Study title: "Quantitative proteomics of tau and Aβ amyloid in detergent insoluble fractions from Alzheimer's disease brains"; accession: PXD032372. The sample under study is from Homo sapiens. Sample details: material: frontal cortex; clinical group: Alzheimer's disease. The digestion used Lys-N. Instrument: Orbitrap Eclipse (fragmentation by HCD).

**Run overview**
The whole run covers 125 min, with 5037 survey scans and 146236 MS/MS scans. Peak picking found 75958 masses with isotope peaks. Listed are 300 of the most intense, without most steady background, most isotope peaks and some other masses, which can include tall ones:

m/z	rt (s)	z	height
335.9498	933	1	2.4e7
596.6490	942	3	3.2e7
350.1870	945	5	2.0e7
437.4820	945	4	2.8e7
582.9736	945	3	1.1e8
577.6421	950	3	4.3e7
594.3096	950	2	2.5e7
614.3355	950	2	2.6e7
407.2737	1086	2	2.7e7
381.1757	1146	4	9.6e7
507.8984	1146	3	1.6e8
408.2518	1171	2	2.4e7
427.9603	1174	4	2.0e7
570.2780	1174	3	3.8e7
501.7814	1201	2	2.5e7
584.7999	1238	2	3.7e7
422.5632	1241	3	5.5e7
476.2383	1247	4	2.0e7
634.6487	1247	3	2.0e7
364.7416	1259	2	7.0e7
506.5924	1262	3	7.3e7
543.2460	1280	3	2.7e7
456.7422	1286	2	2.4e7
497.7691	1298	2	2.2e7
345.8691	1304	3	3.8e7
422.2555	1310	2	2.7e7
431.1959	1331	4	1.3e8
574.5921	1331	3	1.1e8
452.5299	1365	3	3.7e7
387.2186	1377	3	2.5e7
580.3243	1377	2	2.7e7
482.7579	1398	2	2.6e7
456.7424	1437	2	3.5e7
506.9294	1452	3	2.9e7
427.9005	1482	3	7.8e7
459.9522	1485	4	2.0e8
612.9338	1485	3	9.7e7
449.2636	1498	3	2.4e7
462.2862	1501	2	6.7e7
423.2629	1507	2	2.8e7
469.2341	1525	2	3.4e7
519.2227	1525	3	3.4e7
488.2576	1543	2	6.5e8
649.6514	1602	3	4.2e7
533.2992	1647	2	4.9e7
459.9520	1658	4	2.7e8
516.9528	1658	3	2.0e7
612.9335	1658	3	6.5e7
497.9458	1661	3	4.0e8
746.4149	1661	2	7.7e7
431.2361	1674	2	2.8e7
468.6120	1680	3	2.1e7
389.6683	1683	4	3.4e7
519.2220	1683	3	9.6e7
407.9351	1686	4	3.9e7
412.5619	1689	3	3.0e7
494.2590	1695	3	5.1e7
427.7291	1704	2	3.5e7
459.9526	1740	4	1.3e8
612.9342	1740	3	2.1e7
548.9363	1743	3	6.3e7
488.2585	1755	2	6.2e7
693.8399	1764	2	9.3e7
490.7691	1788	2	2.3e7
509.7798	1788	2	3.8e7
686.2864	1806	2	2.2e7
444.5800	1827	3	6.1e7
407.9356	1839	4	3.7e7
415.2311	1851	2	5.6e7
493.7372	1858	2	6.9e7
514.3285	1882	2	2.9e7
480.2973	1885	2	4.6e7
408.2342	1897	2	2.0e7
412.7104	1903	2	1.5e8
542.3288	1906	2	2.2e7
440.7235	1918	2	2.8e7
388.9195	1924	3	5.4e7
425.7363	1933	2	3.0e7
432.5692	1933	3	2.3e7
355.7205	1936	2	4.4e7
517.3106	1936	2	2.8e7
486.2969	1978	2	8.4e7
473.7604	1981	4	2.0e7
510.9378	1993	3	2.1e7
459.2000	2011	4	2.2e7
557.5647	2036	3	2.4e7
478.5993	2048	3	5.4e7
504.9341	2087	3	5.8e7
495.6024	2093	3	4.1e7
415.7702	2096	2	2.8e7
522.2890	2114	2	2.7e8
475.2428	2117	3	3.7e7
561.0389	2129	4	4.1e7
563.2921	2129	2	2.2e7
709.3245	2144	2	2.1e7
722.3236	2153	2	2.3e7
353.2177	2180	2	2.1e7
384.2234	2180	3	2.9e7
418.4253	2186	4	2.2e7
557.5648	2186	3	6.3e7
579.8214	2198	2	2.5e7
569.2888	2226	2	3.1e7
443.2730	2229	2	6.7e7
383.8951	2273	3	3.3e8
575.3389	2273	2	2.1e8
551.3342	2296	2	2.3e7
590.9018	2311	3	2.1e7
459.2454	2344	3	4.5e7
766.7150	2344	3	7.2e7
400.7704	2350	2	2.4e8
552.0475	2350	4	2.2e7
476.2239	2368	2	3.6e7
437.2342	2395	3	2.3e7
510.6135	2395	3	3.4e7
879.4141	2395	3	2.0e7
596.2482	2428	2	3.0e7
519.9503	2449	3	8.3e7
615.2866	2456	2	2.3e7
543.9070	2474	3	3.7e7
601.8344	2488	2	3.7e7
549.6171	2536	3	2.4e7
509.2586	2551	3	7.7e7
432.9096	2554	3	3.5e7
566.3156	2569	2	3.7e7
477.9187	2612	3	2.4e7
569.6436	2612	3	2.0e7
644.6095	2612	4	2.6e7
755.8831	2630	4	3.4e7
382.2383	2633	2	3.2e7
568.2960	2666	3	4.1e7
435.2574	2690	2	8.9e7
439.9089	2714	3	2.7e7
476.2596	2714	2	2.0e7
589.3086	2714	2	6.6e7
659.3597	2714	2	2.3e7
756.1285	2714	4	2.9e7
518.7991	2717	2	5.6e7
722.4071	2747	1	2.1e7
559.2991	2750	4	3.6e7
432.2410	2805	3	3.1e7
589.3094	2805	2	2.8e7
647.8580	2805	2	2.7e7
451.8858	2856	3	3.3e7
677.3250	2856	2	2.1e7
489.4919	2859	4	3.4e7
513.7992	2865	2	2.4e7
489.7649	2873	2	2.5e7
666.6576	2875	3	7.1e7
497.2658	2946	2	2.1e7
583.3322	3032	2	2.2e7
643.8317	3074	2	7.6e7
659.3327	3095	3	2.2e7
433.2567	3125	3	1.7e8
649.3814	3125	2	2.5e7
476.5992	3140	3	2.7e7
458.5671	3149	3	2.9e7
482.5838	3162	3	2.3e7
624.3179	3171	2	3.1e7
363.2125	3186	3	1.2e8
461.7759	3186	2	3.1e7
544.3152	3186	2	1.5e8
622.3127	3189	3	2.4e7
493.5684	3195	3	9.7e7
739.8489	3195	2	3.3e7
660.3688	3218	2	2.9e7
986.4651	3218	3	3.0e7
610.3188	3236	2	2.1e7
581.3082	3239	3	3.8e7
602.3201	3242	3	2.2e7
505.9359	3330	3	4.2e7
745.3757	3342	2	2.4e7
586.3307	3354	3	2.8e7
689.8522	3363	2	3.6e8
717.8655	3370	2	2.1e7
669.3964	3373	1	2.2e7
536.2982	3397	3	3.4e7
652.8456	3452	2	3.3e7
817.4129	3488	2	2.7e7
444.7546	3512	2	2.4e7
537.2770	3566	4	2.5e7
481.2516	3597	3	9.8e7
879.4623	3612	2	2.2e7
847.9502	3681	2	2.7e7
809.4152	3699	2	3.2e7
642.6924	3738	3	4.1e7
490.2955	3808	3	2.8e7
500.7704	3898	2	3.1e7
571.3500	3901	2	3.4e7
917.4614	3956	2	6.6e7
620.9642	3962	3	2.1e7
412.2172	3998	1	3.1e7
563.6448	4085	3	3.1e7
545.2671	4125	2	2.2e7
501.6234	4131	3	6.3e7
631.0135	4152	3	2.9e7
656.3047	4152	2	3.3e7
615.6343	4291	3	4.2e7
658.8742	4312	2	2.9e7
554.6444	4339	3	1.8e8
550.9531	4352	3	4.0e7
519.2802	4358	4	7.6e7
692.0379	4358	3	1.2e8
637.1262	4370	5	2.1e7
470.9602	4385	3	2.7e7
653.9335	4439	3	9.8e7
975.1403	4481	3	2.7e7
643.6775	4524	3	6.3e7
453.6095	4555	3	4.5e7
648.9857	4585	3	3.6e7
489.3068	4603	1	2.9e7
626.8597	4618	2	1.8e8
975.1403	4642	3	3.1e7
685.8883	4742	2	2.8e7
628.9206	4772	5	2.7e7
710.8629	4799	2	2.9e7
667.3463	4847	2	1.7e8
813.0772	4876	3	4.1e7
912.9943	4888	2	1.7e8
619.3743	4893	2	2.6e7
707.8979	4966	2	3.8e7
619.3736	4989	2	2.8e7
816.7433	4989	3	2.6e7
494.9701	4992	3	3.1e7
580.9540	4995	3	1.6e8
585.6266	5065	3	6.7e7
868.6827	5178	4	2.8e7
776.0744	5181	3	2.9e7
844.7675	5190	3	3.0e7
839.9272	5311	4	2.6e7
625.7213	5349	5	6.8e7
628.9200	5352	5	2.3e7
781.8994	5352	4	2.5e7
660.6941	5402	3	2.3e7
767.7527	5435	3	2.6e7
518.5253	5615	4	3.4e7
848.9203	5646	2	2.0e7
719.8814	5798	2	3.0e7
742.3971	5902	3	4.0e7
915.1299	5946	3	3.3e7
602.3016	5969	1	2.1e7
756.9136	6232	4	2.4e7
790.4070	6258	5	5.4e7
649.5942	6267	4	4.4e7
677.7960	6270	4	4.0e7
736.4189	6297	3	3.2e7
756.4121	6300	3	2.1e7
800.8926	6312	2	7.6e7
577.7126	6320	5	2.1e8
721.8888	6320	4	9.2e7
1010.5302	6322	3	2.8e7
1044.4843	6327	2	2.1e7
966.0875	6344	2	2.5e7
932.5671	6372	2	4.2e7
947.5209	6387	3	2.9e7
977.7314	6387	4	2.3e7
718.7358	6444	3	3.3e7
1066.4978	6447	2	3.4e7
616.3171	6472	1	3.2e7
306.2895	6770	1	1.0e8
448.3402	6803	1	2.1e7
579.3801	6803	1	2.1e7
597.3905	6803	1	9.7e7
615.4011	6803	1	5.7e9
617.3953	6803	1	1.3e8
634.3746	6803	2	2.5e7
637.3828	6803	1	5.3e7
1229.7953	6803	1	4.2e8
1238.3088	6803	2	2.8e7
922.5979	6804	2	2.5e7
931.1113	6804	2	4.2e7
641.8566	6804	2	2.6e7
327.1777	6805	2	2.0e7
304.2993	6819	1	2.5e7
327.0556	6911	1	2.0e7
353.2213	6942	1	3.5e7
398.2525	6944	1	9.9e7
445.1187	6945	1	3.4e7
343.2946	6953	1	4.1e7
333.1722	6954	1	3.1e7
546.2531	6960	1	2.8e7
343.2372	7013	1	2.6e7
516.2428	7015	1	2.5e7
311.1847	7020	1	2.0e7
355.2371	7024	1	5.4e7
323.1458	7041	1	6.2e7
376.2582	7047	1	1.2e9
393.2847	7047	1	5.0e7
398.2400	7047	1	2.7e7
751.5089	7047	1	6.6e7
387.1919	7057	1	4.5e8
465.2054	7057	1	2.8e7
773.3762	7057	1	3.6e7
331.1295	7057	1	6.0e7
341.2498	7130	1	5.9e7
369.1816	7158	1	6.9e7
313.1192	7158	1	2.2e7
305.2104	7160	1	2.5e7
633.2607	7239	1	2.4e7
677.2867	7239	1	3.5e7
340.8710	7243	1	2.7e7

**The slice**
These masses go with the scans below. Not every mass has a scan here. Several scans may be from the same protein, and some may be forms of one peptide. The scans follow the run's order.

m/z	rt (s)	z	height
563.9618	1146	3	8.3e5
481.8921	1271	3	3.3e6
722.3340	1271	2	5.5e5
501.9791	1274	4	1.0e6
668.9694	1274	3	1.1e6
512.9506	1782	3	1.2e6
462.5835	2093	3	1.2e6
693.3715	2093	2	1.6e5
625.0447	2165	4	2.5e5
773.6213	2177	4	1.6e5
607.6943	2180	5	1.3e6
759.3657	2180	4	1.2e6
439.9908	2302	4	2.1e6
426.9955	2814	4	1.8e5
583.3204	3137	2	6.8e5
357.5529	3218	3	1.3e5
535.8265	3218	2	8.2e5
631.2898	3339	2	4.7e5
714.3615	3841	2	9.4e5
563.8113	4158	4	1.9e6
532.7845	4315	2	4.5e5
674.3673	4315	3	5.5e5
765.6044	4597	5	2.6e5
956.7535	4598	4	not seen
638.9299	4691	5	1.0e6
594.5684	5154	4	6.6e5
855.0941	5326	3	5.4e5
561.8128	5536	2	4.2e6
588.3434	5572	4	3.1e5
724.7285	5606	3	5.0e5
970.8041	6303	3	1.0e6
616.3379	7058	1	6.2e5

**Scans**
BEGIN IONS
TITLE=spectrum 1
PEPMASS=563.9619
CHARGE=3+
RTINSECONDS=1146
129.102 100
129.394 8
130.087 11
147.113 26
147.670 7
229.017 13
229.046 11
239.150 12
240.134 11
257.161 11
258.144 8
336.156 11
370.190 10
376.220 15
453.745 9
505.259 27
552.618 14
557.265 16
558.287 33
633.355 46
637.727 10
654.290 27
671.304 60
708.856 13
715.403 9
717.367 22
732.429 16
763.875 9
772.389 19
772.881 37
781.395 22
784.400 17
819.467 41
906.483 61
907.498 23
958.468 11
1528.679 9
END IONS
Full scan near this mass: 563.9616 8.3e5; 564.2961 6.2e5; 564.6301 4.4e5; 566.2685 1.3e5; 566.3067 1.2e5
Labelled peaks: y1-H2O 129.10 | y1-NH3 130.09 | y1 147.11 | b2-H2O 239.15 | b2-NH3 240.13 | b2 257.16 | y2-NH3 258.14 | b6++ 336.16 | y3 376.22 | y8++ 453.75 | y4 505.26 | b5 557.27 | precursor-NH3+++ 558.29 | y5 633.36 | b6-NH3 654.29 | b6 671.30 | y13-NH3++ 708.86 | y6-NH3 715.40 | y13++ 717.37 | y6 732.43 | b14-NH3++ 763.88 | b14++ 772.39 | y14-NH3++ 772.88 | y14++ 781.40 | b7 784.40 | y7 819.47 | y8 906.48 | b9 958.47
Best match: KQGQDNLSSVKETQK
Match confidence: 99%
Alternative assignments: none close
Source protein: Endoplasmic reticulum resident protein 29 (ERP29, P30040)

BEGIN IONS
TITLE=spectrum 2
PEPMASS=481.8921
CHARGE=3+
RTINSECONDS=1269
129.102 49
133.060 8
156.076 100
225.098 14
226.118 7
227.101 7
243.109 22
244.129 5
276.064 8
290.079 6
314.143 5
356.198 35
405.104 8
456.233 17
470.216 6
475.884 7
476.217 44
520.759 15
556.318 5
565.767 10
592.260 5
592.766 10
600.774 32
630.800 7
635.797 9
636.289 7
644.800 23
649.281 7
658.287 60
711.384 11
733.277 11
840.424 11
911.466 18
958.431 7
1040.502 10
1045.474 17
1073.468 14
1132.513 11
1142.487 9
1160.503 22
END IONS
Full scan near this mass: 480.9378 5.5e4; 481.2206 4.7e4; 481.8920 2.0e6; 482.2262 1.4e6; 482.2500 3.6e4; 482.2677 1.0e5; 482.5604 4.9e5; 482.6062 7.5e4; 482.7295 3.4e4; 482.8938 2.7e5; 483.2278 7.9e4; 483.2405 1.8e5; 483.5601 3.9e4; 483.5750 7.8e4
Labelled peaks: y1 156.08 | y2-H2O 225.10 | b2-H2O 226.12 | b2-NH3 227.10 | y2 243.11 | b2 244.13 | internal DC(+57.02) 276.06 | internal C(+57.02)E 290.08 | y3 314.14 | y7++ 356.20 | internal DC(+57.02)E 405.10 | y9++ 456.23 | precursor-H2O+++ 475.88 | precursor-NH3+++ 476.22 | y10++ 520.76 | b10++ 565.77 | y11-NH3++ 592.26 | b11-NH3++ 592.77 | y11++ 600.77 | b12-H2O++ 635.80 | b12-NH3++ 636.29 | b12++ 644.80 | y12-H2O++ 649.28 | y12++ 658.29 | y7 711.38 | b6 733.28 | y8 840.42 | y9 911.47 | y10 1040.50
Best match: KDC(+57.02)EAEVRAAASH
Match confidence: 99%
Alternative assignments: none close
Source protein: Serine/threonine-protein phosphatase 2A 65 kDa regulatory subunit A alpha isoform (PPP2R1A, P30153)

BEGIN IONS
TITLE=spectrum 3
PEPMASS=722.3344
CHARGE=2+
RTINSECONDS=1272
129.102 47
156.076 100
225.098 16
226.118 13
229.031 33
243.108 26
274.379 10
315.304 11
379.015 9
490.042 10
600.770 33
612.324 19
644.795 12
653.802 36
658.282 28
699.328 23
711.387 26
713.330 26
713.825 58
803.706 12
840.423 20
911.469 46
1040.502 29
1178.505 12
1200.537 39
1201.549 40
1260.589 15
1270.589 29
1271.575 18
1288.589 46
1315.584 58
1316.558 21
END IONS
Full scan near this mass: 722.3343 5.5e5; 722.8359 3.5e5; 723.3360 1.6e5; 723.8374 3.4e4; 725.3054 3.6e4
Same neutral mass as scan 2, at another charge and at about the same time. The peaks in common include scan 2's y1, y2, y7, y8, y9, y10, y11++ and y12++.
Labelled peaks: y1 156.08 | y2-H2O 225.10 | b2-H2O 226.12 | y2 243.11 | y11++ 600.77 | y6 612.32 | b12++ 644.80 | y12++ 658.28 | y7 711.39 | precursor-H2O++ 713.33 | precursor-NH3++ 713.83 | y8 840.42 | y9 911.47 | y10 1040.50 | y11 1200.54 | b11 1201.55 | a12 1260.59 | b12-H2O 1270.59 | b12-NH3 1271.58 | b12 1288.59 | y12 1315.58
Best match: KDC(+57.02)EAEVRAAASH
Match confidence: 99%
Alternative assignments: none close
Source protein: Serine/threonine-protein phosphatase 2A 65 kDa regulatory subunit A alpha isoform (PPP2R1A, P30153)

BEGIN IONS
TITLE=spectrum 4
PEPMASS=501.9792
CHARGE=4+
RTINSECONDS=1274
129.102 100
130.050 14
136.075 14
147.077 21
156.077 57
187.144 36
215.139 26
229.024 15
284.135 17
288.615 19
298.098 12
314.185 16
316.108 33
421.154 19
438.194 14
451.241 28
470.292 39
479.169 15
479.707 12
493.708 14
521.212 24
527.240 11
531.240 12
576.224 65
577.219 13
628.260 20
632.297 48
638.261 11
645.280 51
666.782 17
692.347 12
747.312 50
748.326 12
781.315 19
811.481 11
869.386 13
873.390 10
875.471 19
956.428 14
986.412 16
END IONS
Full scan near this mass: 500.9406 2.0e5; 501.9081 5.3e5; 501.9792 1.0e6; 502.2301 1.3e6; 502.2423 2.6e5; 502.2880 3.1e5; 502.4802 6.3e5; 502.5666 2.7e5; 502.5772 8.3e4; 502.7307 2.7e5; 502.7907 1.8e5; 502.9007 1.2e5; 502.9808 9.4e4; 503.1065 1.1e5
Labelled peaks: imm Y 136.08 | y1 156.08 | y4++ 288.62 | y2-H2O 298.10 | y2 316.11 | internal PYC(+57.02) 421.15 | y3 479.17 | y14+++ 521.21 | y4 576.22 | y14++ 781.32
Best match: KTLTPGGHAEHDGQPYC(+57.02)H
Match confidence: 90%
Alternative assignments: none close
Source protein: Cysteine-rich protein 2 (CRIP2, P52943)

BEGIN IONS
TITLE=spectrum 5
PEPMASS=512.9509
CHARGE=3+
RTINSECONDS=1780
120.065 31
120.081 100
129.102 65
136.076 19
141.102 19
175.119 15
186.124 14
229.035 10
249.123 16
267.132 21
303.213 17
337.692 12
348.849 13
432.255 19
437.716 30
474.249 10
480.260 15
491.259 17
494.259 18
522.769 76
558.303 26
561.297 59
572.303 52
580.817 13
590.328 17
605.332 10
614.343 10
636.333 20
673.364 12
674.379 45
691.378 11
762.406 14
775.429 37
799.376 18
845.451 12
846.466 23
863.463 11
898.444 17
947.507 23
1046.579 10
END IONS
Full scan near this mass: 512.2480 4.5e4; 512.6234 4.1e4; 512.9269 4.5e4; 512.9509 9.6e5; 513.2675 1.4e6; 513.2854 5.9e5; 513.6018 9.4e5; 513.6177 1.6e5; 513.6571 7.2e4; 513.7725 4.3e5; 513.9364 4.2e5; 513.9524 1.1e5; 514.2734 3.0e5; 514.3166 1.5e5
Labelled peaks: imm Y 136.08 | y1 175.12 | y2 303.21 | y5++ 337.69 | y3 432.26 | b9-NH3++ 480.26 | b4 491.26 | y4 561.30 | b5 590.33 | b6-H2O 673.36 | y5 674.38 | b6 691.38 | b7 762.41 | y6 775.43 | b8-H2O 845.45 | y7 846.47 | b8 863.46 | y8 947.51 | y9 1046.58
Best match: KYQAVTATLEEKR
Match confidence: 99%
Alternative assignments: none close
Source protein: Large ribosomal subunit protein uL13 (RPL13A, P40429) (or a close relative)

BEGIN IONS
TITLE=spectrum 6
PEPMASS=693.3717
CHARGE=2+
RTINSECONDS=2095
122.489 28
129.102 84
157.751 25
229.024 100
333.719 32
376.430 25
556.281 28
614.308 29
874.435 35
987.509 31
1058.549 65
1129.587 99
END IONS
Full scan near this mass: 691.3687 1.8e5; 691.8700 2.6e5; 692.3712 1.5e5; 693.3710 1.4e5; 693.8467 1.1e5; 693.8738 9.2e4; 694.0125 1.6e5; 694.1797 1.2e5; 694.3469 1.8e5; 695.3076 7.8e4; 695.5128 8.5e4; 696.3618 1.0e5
Labelled peaks: y10-H2O++ 556.28 | y7 874.44 | y8 987.51 | y9 1058.55 | y10 1129.59
Best match: KQAALEEEQARL
Match confidence: 90%
Alternative assignments: none close
Source protein: Phosphatidylinositol-binding clathrin assembly protein (PICALM, Q13492)

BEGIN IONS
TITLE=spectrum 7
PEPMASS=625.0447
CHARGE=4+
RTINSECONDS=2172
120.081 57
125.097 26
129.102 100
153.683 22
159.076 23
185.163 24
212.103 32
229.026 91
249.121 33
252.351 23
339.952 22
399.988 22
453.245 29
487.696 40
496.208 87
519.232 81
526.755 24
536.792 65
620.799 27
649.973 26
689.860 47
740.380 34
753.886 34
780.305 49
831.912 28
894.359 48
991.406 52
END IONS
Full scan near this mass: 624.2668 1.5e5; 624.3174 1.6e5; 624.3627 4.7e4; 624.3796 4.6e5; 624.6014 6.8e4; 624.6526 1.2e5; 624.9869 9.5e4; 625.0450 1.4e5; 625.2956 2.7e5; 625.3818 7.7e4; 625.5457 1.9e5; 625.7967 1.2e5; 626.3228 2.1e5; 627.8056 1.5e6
Labelled peaks: imm F 120.08 | internal AS 159.08 | internal PN 212.10 | y8-NH3++ 487.70 | y8++ 496.21 | y4 519.23 | b11++ 536.79 | precursor-NH3++++ 620.80 | b15++ 753.89 | y6 780.31 | y7 894.36 | y8 991.41
Best match: KGPSRASSVTTFTGEPNTC(+57.02)PRC(+57.02)S
Match confidence: 60%
Alternative assignments: none close
Source protein: Cysteine-rich protein 2 (CRIP2, P52943), if the peptide is right

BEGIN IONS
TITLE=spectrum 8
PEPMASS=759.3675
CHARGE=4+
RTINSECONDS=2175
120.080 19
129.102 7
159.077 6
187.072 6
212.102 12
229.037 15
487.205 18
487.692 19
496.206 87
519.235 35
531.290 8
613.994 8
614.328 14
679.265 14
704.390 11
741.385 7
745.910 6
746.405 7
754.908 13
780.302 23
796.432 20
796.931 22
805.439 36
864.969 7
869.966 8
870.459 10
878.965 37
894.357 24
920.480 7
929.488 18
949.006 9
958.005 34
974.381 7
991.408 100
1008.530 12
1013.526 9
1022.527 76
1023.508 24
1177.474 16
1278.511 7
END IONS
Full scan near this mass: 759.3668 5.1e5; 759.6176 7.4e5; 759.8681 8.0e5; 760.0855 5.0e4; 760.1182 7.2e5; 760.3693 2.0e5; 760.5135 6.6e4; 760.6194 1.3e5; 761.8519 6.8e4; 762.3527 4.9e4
Labelled peaks: imm F 120.08 | internal AS 159.08 | internal GE 187.07 | internal PN 212.10 | y8-H2O++ 487.21 | y8-NH3++ 487.69 | y8++ 496.21 | y4 519.24 | y5 679.27 | b15++ 704.39 | b16-H2O++ 745.91 | b16-NH3++ 746.41 | b16++ 754.91 | b17-H2O++ 796.43 | b17-NH3++ 796.93 | b17++ 805.44 | b18-H2O++ 869.97 | b18-NH3++ 870.46 | b18++ 878.97 | y7 894.36 | b19-H2O++ 920.48 | b19++ 929.49 | b20-H2O++ 949.01 | b20++ 958.01 | y8-NH3 974.38 | y8 991.41 | b21-H2O++ 1013.53 | b21++ 1022.53 | y10 1177.47 | y11 1278.51
Best match: KASGPPKGPSRASSVTTFTGEPNTC(+57.02)PRC(+57.02)S
Match confidence: 90%
Alternative assignments: none close
Source protein: Cysteine-rich protein 2 (CRIP2, P52943)

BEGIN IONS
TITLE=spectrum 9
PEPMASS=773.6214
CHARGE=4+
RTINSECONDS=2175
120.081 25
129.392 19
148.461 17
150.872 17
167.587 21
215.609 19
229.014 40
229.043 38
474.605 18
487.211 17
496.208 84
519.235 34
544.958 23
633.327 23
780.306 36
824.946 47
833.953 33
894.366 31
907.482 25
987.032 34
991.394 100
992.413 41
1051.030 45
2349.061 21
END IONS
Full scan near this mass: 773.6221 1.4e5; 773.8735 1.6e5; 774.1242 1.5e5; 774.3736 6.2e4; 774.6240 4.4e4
Labelled peaks: b2-H2O++ 120.08 | y8-H2O++ 487.21 | y8++ 496.21 | y4 519.24 | y6 780.31 | b17-H2O++ 824.95 | b17++ 833.95 | y7 894.37 | b18++ 907.48 | y8 991.39 | b21++ 1051.03
Best match: (+57.02)-KASGPPKGPSRASSVTTFTGEPNTC(+57.02)PRC(+57.02)S
Match confidence: 15%
Alternative assignments: K(+57.02)ASGPPKGPSRASSVTTFTGEPNTC(+57.02)PRC(+57.02)S [10%]; KASGPPK(+57.02)GPSRASSVTTFTGEPNTC(+57.02)PRC(+57.02)S [5%]
Source protein: Cysteine-rich protein 2 (CRIP2, P52943), if the peptide is right

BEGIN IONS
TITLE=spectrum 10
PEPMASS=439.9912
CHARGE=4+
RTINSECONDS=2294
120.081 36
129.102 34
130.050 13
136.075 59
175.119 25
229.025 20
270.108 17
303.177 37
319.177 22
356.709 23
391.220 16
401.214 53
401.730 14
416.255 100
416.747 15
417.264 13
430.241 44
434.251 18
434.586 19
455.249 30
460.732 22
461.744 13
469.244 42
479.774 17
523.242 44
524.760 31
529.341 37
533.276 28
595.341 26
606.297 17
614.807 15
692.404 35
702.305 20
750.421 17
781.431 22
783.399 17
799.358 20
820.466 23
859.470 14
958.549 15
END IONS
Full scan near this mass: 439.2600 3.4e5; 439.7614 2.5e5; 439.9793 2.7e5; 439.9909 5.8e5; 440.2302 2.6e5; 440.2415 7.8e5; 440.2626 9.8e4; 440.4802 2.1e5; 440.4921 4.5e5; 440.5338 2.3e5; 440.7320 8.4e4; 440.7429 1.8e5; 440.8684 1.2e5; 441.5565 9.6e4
Labelled peaks: imm Y 136.08 | y1 175.12 | y2 303.18 | y3 416.26 | b8-NH3++ 460.73 | b8++ 469.24 | b9-NH3++ 524.76 | y4 529.34 | b9++ 533.28 | b10-NH3++ 606.30 | b10++ 614.81 | y5 692.40 | b7-NH3 783.40 | y6 820.47
Best match: KRDAESIHQYLLQR
Match confidence: 90%
Alternative assignments: none close
Source protein: Puromycin-sensitive aminopeptidase (NPEPPS, P55786)

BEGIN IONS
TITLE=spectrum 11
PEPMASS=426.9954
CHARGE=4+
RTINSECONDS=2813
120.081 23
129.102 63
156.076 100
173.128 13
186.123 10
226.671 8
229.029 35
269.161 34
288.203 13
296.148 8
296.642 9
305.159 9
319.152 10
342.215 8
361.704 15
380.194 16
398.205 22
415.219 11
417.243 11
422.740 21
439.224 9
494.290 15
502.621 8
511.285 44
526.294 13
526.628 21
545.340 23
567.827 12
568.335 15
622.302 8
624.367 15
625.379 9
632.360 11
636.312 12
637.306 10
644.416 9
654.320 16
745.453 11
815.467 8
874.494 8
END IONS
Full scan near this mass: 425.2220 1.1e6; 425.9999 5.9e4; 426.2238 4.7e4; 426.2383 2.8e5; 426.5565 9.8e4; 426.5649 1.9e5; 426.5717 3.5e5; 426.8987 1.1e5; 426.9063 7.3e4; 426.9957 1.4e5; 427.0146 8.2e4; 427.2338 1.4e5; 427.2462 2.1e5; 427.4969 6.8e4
Labelled peaks: b3-H2O++ 120.08 | y2 288.20 | y3 417.24 | precursor-NH3++++ 422.74 | y8++ 494.29 | y13+++ 502.62 | y14+++ 526.29 | y14+++ isotope 526.63 | y4 545.34 | y9++ 567.83 | y10++ 632.36 | y5 644.42 | y6 745.45 | y7 874.49
Best match: KAGGKEFLETVKELR
Match confidence: 99%
Alternative assignments: none close
Source protein: Core histone macro-H2A.2 (MACROH2A2, Q9P0M6)

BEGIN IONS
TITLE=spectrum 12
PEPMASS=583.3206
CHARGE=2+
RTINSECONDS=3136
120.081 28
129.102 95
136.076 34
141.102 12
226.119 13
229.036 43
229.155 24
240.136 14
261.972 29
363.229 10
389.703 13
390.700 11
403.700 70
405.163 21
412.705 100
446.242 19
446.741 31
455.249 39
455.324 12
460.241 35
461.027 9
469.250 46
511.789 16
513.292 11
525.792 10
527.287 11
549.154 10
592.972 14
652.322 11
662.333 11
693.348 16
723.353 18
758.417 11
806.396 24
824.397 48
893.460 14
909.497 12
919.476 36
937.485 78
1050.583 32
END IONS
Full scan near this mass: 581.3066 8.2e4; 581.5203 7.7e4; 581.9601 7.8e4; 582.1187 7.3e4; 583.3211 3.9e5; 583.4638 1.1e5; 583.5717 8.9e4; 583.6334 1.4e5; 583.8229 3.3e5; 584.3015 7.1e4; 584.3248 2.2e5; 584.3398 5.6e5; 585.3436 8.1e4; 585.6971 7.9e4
Labelled peaks: y2 229.16 | b2-H2O 240.14 | b7-H2O++ 403.70 | b7++ 412.71 | b8-H2O++ 460.24 | b8++ 469.25 | b9++ 525.79 | b5 652.32 | b6 723.35 | b7-H2O 806.40 | b7 824.40 | a8 909.50 | b8-H2O 919.48 | b8 937.49 | b9 1050.58
Best match: KEWAHATIIP
Match confidence: 99%
Alternative assignments: none close
Source protein: Serine/threonine-protein phosphatase 2A 65 kDa regulatory subunit A alpha isoform (PPP2R1A, P30153)

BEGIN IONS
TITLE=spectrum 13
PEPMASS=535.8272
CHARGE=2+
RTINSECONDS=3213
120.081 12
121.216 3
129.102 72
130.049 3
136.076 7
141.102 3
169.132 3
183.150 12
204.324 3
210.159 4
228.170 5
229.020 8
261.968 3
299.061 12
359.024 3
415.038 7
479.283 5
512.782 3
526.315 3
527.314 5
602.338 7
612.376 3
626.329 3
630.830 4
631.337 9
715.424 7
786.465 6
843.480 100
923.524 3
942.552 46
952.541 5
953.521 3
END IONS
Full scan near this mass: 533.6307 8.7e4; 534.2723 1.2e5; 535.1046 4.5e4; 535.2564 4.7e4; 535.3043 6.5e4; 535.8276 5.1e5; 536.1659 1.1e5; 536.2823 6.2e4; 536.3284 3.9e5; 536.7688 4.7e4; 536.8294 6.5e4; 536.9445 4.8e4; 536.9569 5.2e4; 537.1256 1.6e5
Labelled peaks: b2-H2O 210.16 | b2 228.17 | precursor-NH3++ 527.31 | y4 602.34 | y5 715.42 | y6 786.47 | y7 843.48 | y8 942.55
Best match: KVGAIQRWL
Match confidence: 99%
Alternative assignments: none close
Source protein: Endoplasmic reticulum resident protein 29 (ERP29, P30040)

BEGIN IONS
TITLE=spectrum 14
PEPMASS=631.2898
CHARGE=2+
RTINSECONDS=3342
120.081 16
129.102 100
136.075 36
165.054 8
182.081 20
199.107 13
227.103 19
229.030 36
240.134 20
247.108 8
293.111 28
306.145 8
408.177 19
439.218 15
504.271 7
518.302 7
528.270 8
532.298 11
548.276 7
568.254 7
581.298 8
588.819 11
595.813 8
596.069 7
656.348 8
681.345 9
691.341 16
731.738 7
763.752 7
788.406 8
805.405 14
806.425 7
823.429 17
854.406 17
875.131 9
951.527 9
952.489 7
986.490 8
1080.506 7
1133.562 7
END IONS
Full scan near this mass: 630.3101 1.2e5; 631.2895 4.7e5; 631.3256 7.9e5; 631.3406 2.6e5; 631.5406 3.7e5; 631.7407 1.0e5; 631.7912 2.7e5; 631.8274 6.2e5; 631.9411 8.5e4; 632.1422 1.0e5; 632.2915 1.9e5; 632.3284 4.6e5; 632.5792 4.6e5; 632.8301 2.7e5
Labelled peaks: imm Y 136.08 | y1 182.08 | y2-H2O 293.11 | y3 408.18 | b6 691.34 | b7 854.41 | b9 1080.51
Best match: KNVADYYPEY
Match confidence: 90%
Alternative assignments: none close
Source protein: V-type proton ATPase subunit d 1 (ATP6V0D1, P61421)

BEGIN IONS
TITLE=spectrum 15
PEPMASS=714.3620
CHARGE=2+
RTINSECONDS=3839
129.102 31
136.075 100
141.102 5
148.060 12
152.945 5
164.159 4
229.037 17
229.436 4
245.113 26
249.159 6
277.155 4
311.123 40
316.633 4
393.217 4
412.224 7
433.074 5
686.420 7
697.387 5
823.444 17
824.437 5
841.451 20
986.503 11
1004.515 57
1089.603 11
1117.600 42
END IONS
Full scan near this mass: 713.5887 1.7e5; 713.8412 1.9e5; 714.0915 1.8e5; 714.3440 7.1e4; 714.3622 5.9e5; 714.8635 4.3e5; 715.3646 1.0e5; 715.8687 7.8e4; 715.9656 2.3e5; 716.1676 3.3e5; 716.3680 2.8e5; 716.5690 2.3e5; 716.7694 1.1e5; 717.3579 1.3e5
Labelled peaks: imm Y 136.08 | y1 148.06 | internal YI-CO 249.16 | internal YI 277.16 | y2 311.12 | b10-H2O++ 412.22 | b10-H2O 823.44 | b10 841.45 | b11-H2O 986.50 | b11 1004.52 | a12 1089.60 | b12 1117.60
Best match: KGVNIGGAGSYIYE
Match confidence: 90%
Alternative assignments: none close
Source protein: Cysteine-rich protein 2 (CRIP2, P52943)

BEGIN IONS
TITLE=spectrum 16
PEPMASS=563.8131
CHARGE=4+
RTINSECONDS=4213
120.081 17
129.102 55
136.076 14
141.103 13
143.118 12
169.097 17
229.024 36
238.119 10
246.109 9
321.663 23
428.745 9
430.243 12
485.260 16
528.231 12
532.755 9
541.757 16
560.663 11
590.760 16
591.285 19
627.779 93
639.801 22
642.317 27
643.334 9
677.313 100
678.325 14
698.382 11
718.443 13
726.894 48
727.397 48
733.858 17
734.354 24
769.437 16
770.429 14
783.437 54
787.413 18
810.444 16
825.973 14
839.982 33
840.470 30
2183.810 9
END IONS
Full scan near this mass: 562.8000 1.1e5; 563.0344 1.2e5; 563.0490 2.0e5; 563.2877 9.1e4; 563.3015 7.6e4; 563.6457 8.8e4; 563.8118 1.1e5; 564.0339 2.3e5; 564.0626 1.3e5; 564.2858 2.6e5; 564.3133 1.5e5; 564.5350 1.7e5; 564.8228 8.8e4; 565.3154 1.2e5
Labelled peaks: no assignments
Best match: none found

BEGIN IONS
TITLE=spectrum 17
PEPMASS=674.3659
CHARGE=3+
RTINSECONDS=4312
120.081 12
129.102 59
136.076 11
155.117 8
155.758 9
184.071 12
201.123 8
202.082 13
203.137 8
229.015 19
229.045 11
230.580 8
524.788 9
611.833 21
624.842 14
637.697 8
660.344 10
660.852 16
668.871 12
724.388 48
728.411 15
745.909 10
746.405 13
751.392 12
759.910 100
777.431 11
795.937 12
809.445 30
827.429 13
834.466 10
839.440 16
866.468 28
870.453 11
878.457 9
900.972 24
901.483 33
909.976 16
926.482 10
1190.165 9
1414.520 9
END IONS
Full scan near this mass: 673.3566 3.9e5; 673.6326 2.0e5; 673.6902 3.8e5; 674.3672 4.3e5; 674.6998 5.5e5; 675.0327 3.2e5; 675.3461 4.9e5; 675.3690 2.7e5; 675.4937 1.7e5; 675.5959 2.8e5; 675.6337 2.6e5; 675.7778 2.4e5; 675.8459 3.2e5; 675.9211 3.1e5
Labelled peaks: imm F 120.08 | internal NS-H2O 184.07 | internal LS 201.12 | internal NS 202.08 | y2 203.14 | b11++ 611.83 | b13++ 724.39 | b14-NH3++ 751.39 | b14++ 759.91 | b15++ 809.45 | b16++ 866.47 | b17-H2O++ 900.97 | b17-NH3++ 901.48 | b17++ 909.98
Best match: KALTTM(+15.99)GFRLSPQAVNSIA
Match confidence: 90%
Alternative assignments: none close
Source protein: Sorcin (SRI, P30626)

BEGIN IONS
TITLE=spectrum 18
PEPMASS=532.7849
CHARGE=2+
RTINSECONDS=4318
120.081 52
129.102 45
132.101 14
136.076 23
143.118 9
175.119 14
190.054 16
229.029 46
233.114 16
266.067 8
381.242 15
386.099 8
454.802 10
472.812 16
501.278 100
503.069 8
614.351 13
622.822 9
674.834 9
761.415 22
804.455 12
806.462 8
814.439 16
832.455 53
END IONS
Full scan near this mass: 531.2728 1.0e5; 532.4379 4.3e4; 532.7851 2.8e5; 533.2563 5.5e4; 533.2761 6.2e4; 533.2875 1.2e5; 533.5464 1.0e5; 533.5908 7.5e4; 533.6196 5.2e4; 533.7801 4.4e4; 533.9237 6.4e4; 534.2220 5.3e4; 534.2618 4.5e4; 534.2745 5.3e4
Labelled peaks: imm F 120.08 | y2 233.11 | b6 614.35 | b7 761.42 | b8-H2O 814.44 | b8 832.46
Best match: KLSVEGFAVD
Match confidence: 90%
Alternative assignments: none close
Source protein: Puromycin-sensitive aminopeptidase (NPEPPS, P55786)

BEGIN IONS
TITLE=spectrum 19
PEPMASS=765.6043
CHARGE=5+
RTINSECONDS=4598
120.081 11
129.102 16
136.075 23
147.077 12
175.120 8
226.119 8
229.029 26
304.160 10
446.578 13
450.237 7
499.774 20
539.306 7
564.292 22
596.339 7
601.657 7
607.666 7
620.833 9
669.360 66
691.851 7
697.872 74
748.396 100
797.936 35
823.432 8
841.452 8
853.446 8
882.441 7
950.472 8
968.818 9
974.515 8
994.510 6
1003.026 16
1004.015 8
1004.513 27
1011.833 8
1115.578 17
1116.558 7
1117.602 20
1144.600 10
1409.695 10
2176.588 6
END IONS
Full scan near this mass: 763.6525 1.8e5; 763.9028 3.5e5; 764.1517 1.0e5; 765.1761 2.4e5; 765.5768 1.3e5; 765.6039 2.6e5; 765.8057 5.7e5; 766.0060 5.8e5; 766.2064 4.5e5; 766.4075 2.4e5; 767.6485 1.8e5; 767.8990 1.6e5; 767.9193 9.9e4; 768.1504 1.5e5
Against scan 15, this peptide measures about 2396.28 Da heavier. Shared peaks include that scan's b10, b11 and b12.
Labelled peaks: imm Y 136.08 | y1 175.12 | internal PQ 226.12 | y2 304.16 | y12+++ 446.58 | y8++ 450.24 | y9++ 499.77 | y10++ 564.29 | y11++ 620.83 | y12++ 669.36 | y13++ 697.87 | y14++ 748.40 | y15++ 797.94 | b10-H2O 823.43 | b10 841.45 | y16-NH3++ 853.45 | y8-NH3 882.44 | b19++ 974.52 | b20-NH3++ 994.51 | b20++ 1003.03 | b11 1004.51 | b22++ 1115.58 | b12 1117.60 | b14 1409.70
Best match: KGVNIGGAGSYIYEKPLAEGPQVTGPIEVPAARAEER
Match confidence: 90%
Alternative assignments: none close
Source protein: Cysteine-rich protein 2 (CRIP2, P52943)

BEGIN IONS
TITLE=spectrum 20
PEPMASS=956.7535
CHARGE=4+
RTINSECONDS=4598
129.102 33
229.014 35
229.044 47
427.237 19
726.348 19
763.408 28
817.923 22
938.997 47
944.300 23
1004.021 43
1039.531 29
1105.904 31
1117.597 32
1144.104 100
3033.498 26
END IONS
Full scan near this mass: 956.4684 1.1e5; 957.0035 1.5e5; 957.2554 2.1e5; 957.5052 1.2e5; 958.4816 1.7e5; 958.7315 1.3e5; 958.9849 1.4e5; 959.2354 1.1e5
Labelled peaks: b16++ 817.92 | y18++ 939.00 | b12 1117.60 | y22++ 1144.10
Best match: KGVNIGGAGSYIYEKPLAEGPQVTGPIEVPAARAEER
Match confidence: 60%
Alternative assignments: none close
Source protein: Cysteine-rich protein 2 (CRIP2, P52943), if the peptide is right

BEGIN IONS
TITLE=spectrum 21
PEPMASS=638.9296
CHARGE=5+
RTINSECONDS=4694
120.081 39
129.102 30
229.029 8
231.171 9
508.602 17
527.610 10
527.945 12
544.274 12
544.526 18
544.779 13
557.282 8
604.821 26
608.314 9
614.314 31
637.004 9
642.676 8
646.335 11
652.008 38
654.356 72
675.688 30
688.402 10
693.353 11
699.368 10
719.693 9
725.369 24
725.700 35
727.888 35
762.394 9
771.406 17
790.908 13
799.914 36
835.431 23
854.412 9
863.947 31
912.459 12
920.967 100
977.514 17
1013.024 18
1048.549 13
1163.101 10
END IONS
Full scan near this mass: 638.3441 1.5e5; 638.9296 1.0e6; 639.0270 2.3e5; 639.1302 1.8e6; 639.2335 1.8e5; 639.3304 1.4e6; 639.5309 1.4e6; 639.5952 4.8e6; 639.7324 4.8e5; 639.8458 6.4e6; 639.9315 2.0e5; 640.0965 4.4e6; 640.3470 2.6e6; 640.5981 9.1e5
Labelled peaks: imm F 120.08 | b6 688.40 | b14-NH3++ 699.37 | y18+++ 725.37 | y18+++ isotope 725.70
Best match: KLLFEGAGSNPGDKTLEDRFFEHEVKLN
Match confidence: 60%
Alternative assignments: none close
Source protein: V-type proton ATPase subunit d 1 (ATP6V0D1, P61421), if the peptide is right

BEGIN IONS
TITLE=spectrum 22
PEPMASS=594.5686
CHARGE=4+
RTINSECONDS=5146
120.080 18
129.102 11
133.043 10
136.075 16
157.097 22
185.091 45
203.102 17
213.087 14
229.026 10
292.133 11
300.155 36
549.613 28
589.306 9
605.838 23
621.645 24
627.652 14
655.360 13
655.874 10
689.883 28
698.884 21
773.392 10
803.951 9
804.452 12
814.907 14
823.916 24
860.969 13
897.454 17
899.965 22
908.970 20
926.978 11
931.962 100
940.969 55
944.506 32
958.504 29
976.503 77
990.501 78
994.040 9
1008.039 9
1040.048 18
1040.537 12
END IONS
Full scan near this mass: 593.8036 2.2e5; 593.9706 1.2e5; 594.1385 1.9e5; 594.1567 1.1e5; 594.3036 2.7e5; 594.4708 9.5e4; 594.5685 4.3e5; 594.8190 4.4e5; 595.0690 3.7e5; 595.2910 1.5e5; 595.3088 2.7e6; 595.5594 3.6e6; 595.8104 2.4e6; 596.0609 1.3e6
Labelled peaks: imm F 120.08 | imm C(cam) 133.04 | imm Y 136.08 | y2 292.13 | b10++ 605.84 | b11++ 655.36 | b12-H2O++ 689.88 | b12++ 698.88 | b14++ 803.95 | b14++ isotope 804.45 | b15++ 860.97
Best match: KRPFERLPADVSPINYSLC(+57.02)L
Match confidence: 90%
Alternative assignments: none close
Source protein: Puromycin-sensitive aminopeptidase (NPEPPS, P55786)

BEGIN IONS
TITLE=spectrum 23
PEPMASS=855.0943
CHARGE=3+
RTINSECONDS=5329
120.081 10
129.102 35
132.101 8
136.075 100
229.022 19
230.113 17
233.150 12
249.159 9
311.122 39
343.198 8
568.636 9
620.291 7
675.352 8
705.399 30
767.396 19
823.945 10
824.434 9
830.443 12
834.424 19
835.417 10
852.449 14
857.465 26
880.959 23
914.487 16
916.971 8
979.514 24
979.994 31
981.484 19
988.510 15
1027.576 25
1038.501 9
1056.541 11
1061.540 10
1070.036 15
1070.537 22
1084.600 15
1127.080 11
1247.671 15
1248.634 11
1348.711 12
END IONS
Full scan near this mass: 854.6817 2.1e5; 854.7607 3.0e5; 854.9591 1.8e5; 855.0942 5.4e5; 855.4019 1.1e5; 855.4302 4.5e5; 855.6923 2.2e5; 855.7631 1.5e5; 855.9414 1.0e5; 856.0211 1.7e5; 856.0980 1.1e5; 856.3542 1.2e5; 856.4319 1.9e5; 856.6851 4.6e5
Labelled peaks: imm F 120.08 | imm Y 136.08 | y2 311.12 | b5 620.29 | b14++ 767.40 | b15++ 823.95 | b7 834.42 | b16++ 852.45 | b17++ 880.96 | b20-H2O++ 979.51 | b20-NH3++ 979.99 | b8 981.48 | b20++ 988.51 | b9 1038.50 | b21-NH3++ 1061.54 | b21++ 1070.04 | b21++ isotope 1070.54
Best match: KPC(+57.02)YATLFGPKGVNIGGAGSYIYE as its M+1 isotope
Match confidence: 90%
Alternative assignments: none close
Source protein: Cysteine-rich protein 2 (CRIP2, P52943)

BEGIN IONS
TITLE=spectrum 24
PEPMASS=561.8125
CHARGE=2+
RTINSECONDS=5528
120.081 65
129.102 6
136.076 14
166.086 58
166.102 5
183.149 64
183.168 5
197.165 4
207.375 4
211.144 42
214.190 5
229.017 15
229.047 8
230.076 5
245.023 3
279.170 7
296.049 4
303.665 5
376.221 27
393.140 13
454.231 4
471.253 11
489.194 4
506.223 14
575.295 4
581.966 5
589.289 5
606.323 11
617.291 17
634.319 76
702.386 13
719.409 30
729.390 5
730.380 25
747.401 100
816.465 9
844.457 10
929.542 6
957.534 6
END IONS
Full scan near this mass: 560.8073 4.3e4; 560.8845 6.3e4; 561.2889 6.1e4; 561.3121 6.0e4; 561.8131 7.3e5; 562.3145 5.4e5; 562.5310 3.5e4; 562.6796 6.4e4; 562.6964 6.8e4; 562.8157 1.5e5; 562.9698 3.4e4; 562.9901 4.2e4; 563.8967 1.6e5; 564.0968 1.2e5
Labelled peaks: imm F 120.08 | imm Y 136.08 | y1 166.09 | internal IP-CO 183.15 | internal IP 211.14 | a2 214.19 | internal DN 230.08 | y2 279.17 | y3 376.22 | internal DNY 393.14 | b4-NH3 454.23 | b4 471.25 | internal IDNY 506.22 | a5 606.32 | b5-NH3 617.29 | b5 634.32 | a6 719.41 | b6-H2O 729.39 | b6-NH3 730.38 | b6 747.40 | a7 816.47 | b7 844.46 | a8 929.54 | b8 957.53
Best match: KIDNYIPIF
Match confidence: 99%
Alternative assignments: none close
Source protein: V-type proton ATPase subunit d 1 (ATP6V0D1, P61421)

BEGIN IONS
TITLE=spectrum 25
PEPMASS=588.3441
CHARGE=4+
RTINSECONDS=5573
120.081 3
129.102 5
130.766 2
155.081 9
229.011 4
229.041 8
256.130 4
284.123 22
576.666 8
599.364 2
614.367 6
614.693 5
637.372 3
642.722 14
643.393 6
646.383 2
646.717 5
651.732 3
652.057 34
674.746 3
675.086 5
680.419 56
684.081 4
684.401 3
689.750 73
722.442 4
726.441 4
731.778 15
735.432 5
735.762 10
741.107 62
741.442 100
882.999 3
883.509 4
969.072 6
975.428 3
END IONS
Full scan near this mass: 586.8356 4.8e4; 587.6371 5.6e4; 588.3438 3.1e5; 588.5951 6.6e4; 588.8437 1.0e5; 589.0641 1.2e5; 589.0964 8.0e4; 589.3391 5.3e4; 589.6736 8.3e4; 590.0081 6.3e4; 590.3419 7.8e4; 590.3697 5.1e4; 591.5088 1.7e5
Labelled peaks: no assignments
Best match: no confident match

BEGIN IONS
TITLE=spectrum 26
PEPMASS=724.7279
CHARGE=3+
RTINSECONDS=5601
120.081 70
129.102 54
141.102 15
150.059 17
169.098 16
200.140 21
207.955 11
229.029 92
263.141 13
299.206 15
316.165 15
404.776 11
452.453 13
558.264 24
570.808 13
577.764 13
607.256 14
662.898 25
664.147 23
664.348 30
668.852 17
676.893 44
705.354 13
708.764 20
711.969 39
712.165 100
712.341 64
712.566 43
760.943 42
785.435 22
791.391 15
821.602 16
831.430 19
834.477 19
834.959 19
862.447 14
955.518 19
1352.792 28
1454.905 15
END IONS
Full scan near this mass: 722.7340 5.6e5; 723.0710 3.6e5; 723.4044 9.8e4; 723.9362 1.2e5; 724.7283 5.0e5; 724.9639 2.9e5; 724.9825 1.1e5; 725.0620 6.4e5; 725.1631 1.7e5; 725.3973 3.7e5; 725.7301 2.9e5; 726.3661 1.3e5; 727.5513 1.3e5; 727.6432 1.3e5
Labelled peaks: imm F 120.08 | b3-H2O++ 141.10 | y1 150.06 | b2 200.14 | y2 263.14 | b3 299.21 | internal PAF 316.17 | internal PAFQN 558.26 | b11++ 570.81 | b13++ 676.89 | b15++ 760.94 | b16++ 834.48 | b18++ 955.52 | b13 1352.79
Best match: KAVGPEITKTDLVPAFQNLM
Match confidence: 90%
Alternative assignments: none close
Source protein: Serine/threonine-protein phosphatase 2A 65 kDa regulatory subunit A alpha isoform (PPP2R1A, P30153)

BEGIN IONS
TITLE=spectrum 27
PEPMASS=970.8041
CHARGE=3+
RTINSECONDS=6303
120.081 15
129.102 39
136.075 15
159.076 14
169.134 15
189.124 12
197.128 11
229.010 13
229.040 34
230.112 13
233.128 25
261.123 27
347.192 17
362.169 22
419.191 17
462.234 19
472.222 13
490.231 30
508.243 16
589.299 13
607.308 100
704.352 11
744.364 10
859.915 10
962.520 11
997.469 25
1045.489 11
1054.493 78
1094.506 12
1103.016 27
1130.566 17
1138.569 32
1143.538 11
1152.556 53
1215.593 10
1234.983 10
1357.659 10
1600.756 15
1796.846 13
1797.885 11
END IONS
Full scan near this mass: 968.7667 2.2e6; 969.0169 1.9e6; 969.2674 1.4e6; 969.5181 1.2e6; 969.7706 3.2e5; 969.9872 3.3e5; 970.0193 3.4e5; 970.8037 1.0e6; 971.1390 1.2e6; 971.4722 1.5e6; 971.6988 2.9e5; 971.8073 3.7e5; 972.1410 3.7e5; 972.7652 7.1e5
Labelled peaks: imm F 120.08 | imm Y 136.08 | internal TG 159.08 | internal PV-CO 169.13 | y2 189.12 | internal PV 197.13 | internal TGA 230.11 | internal YP-CO 233.13 | internal YP 261.12 | y4 347.19 | internal PYT 362.17 | internal PYTG 419.19 | b4-H2O 490.23 | b4 508.24 | y6-H2O 589.30 | y6 607.31 | b6 704.35 | b16++ 997.47 | b17-H2O++ 1045.49 | b17++ 1054.49 | b18-NH3++ 1094.51 | b18++ 1103.02 | b19-H2O++ 1143.54 | b19++ 1152.56
Best match: KESYPVFYLFRDGDFENPVPYTGAV
Match confidence: 90%
Alternative assignments: none close
Source protein: Endoplasmic reticulum resident protein 29 (ERP29, P30040)

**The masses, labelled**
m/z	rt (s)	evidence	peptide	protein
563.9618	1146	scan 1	KQGQDNLSSVKETQK	ERP29
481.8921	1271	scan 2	KDC(+57.02)EAEVRAAASH	PPP2R1A
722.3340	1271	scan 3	KDC(+57.02)EAEVRAAASH	PPP2R1A
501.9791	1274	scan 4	KTLTPGGHAEHDGQPYC(+57.02)H	CRIP2
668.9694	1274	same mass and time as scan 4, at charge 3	KTLTPGGHAEHDGQPYC(+57.02)H	CRIP2
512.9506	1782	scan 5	KYQAVTATLEEKR	RPL13A (or a close relative)
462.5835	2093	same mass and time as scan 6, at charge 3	KQAALEEEQARL	PICALM
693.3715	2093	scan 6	KQAALEEEQARL	PICALM
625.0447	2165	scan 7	KGPSRASSVTTFTGEPNTC(+57.02)PRC(+57.02)S (uncertain)	CRIP2, if the peptide is right
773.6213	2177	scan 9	(+57.02)-KASGPPKGPSRASSVTTFTGEPNTC(+57.02)PRC(+57.02)S (only a guess)	CRIP2, if the peptide is right
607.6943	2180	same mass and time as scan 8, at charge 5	KASGPPKGPSRASSVTTFTGEPNTC(+57.02)PRC(+57.02)S	CRIP2
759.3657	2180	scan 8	KASGPPKGPSRASSVTTFTGEPNTC(+57.02)PRC(+57.02)S	CRIP2
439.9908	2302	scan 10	KRDAESIHQYLLQR	NPEPPS
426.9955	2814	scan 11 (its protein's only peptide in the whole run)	KAGGKEFLETVKELR	MACROH2A2 (rests on one peptide)
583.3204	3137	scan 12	KEWAHATIIP	PPP2R1A
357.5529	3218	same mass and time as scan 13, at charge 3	KVGAIQRWL	ERP29
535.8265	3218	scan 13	KVGAIQRWL	ERP29
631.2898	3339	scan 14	KNVADYYPEY	ATP6V0D1
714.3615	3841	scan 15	KGVNIGGAGSYIYE	CRIP2
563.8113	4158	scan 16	not assigned	-
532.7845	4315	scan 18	KLSVEGFAVD	NPEPPS
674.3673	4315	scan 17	KALTTM(+15.99)GFRLSPQAVNSIA	SRI
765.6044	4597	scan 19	KGVNIGGAGSYIYEKPLAEGPQVTGPIEVPAARAEER	CRIP2
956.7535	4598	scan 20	KGVNIGGAGSYIYEKPLAEGPQVTGPIEVPAARAEER (uncertain)	CRIP2, if the peptide is right
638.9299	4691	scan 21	KLLFEGAGSNPGDKTLEDRFFEHEVKLN (uncertain)	ATP6V0D1, if the peptide is right
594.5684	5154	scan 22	KRPFERLPADVSPINYSLC(+57.02)L	NPEPPS
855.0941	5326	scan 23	KPC(+57.02)YATLFGPKGVNIGGAGSYIYE as its M+1 isotope	CRIP2
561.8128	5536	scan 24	KIDNYIPIF	ATP6V0D1
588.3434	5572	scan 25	not assigned	-
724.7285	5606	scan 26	KAVGPEITKTDLVPAFQNLM	PPP2R1A
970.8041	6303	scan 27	KESYPVFYLFRDGDFENPVPYTGAV	ERP29
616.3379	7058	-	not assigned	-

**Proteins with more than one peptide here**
- Scans 1, 13 and 27: 3 peptides of Endoplasmic reticulum resident protein 29 (ERP29, P30040). These scans cover residues 112-145 and 182-196 of its 261 residues.
- Scans 2, 3, 12 and 26: 3 peptides of Serine/threonine-protein phosphatase 2A 65 kDa regulatory subunit A alpha isoform (PPP2R1A, P30153). These scans cover residues 272-304 and 475-484 of its 589 residues.
- Scans 4, 8, 15, 19 and 23: 5 peptides of Cysteine-rich protein 2 (CRIP2, P52943). These scans cover residues 55-130 and 158-175 of its 208 residues. Scans 7, 9 and 20 may belong here too.
- Scans 10, 18 and 22: 3 peptides of Puromycin-sensitive aminopeptidase (NPEPPS, P55786). These scans cover residues 48-67, 853-862 and 899-912 of its 919 residues.
- Scans 14 and 24: 2 peptides of V-type proton ATPase subunit d 1 (ATP6V0D1, P61421). These scans cover residues 265-274 and 343-351 of its 351 residues. Scan 21 may belong here too.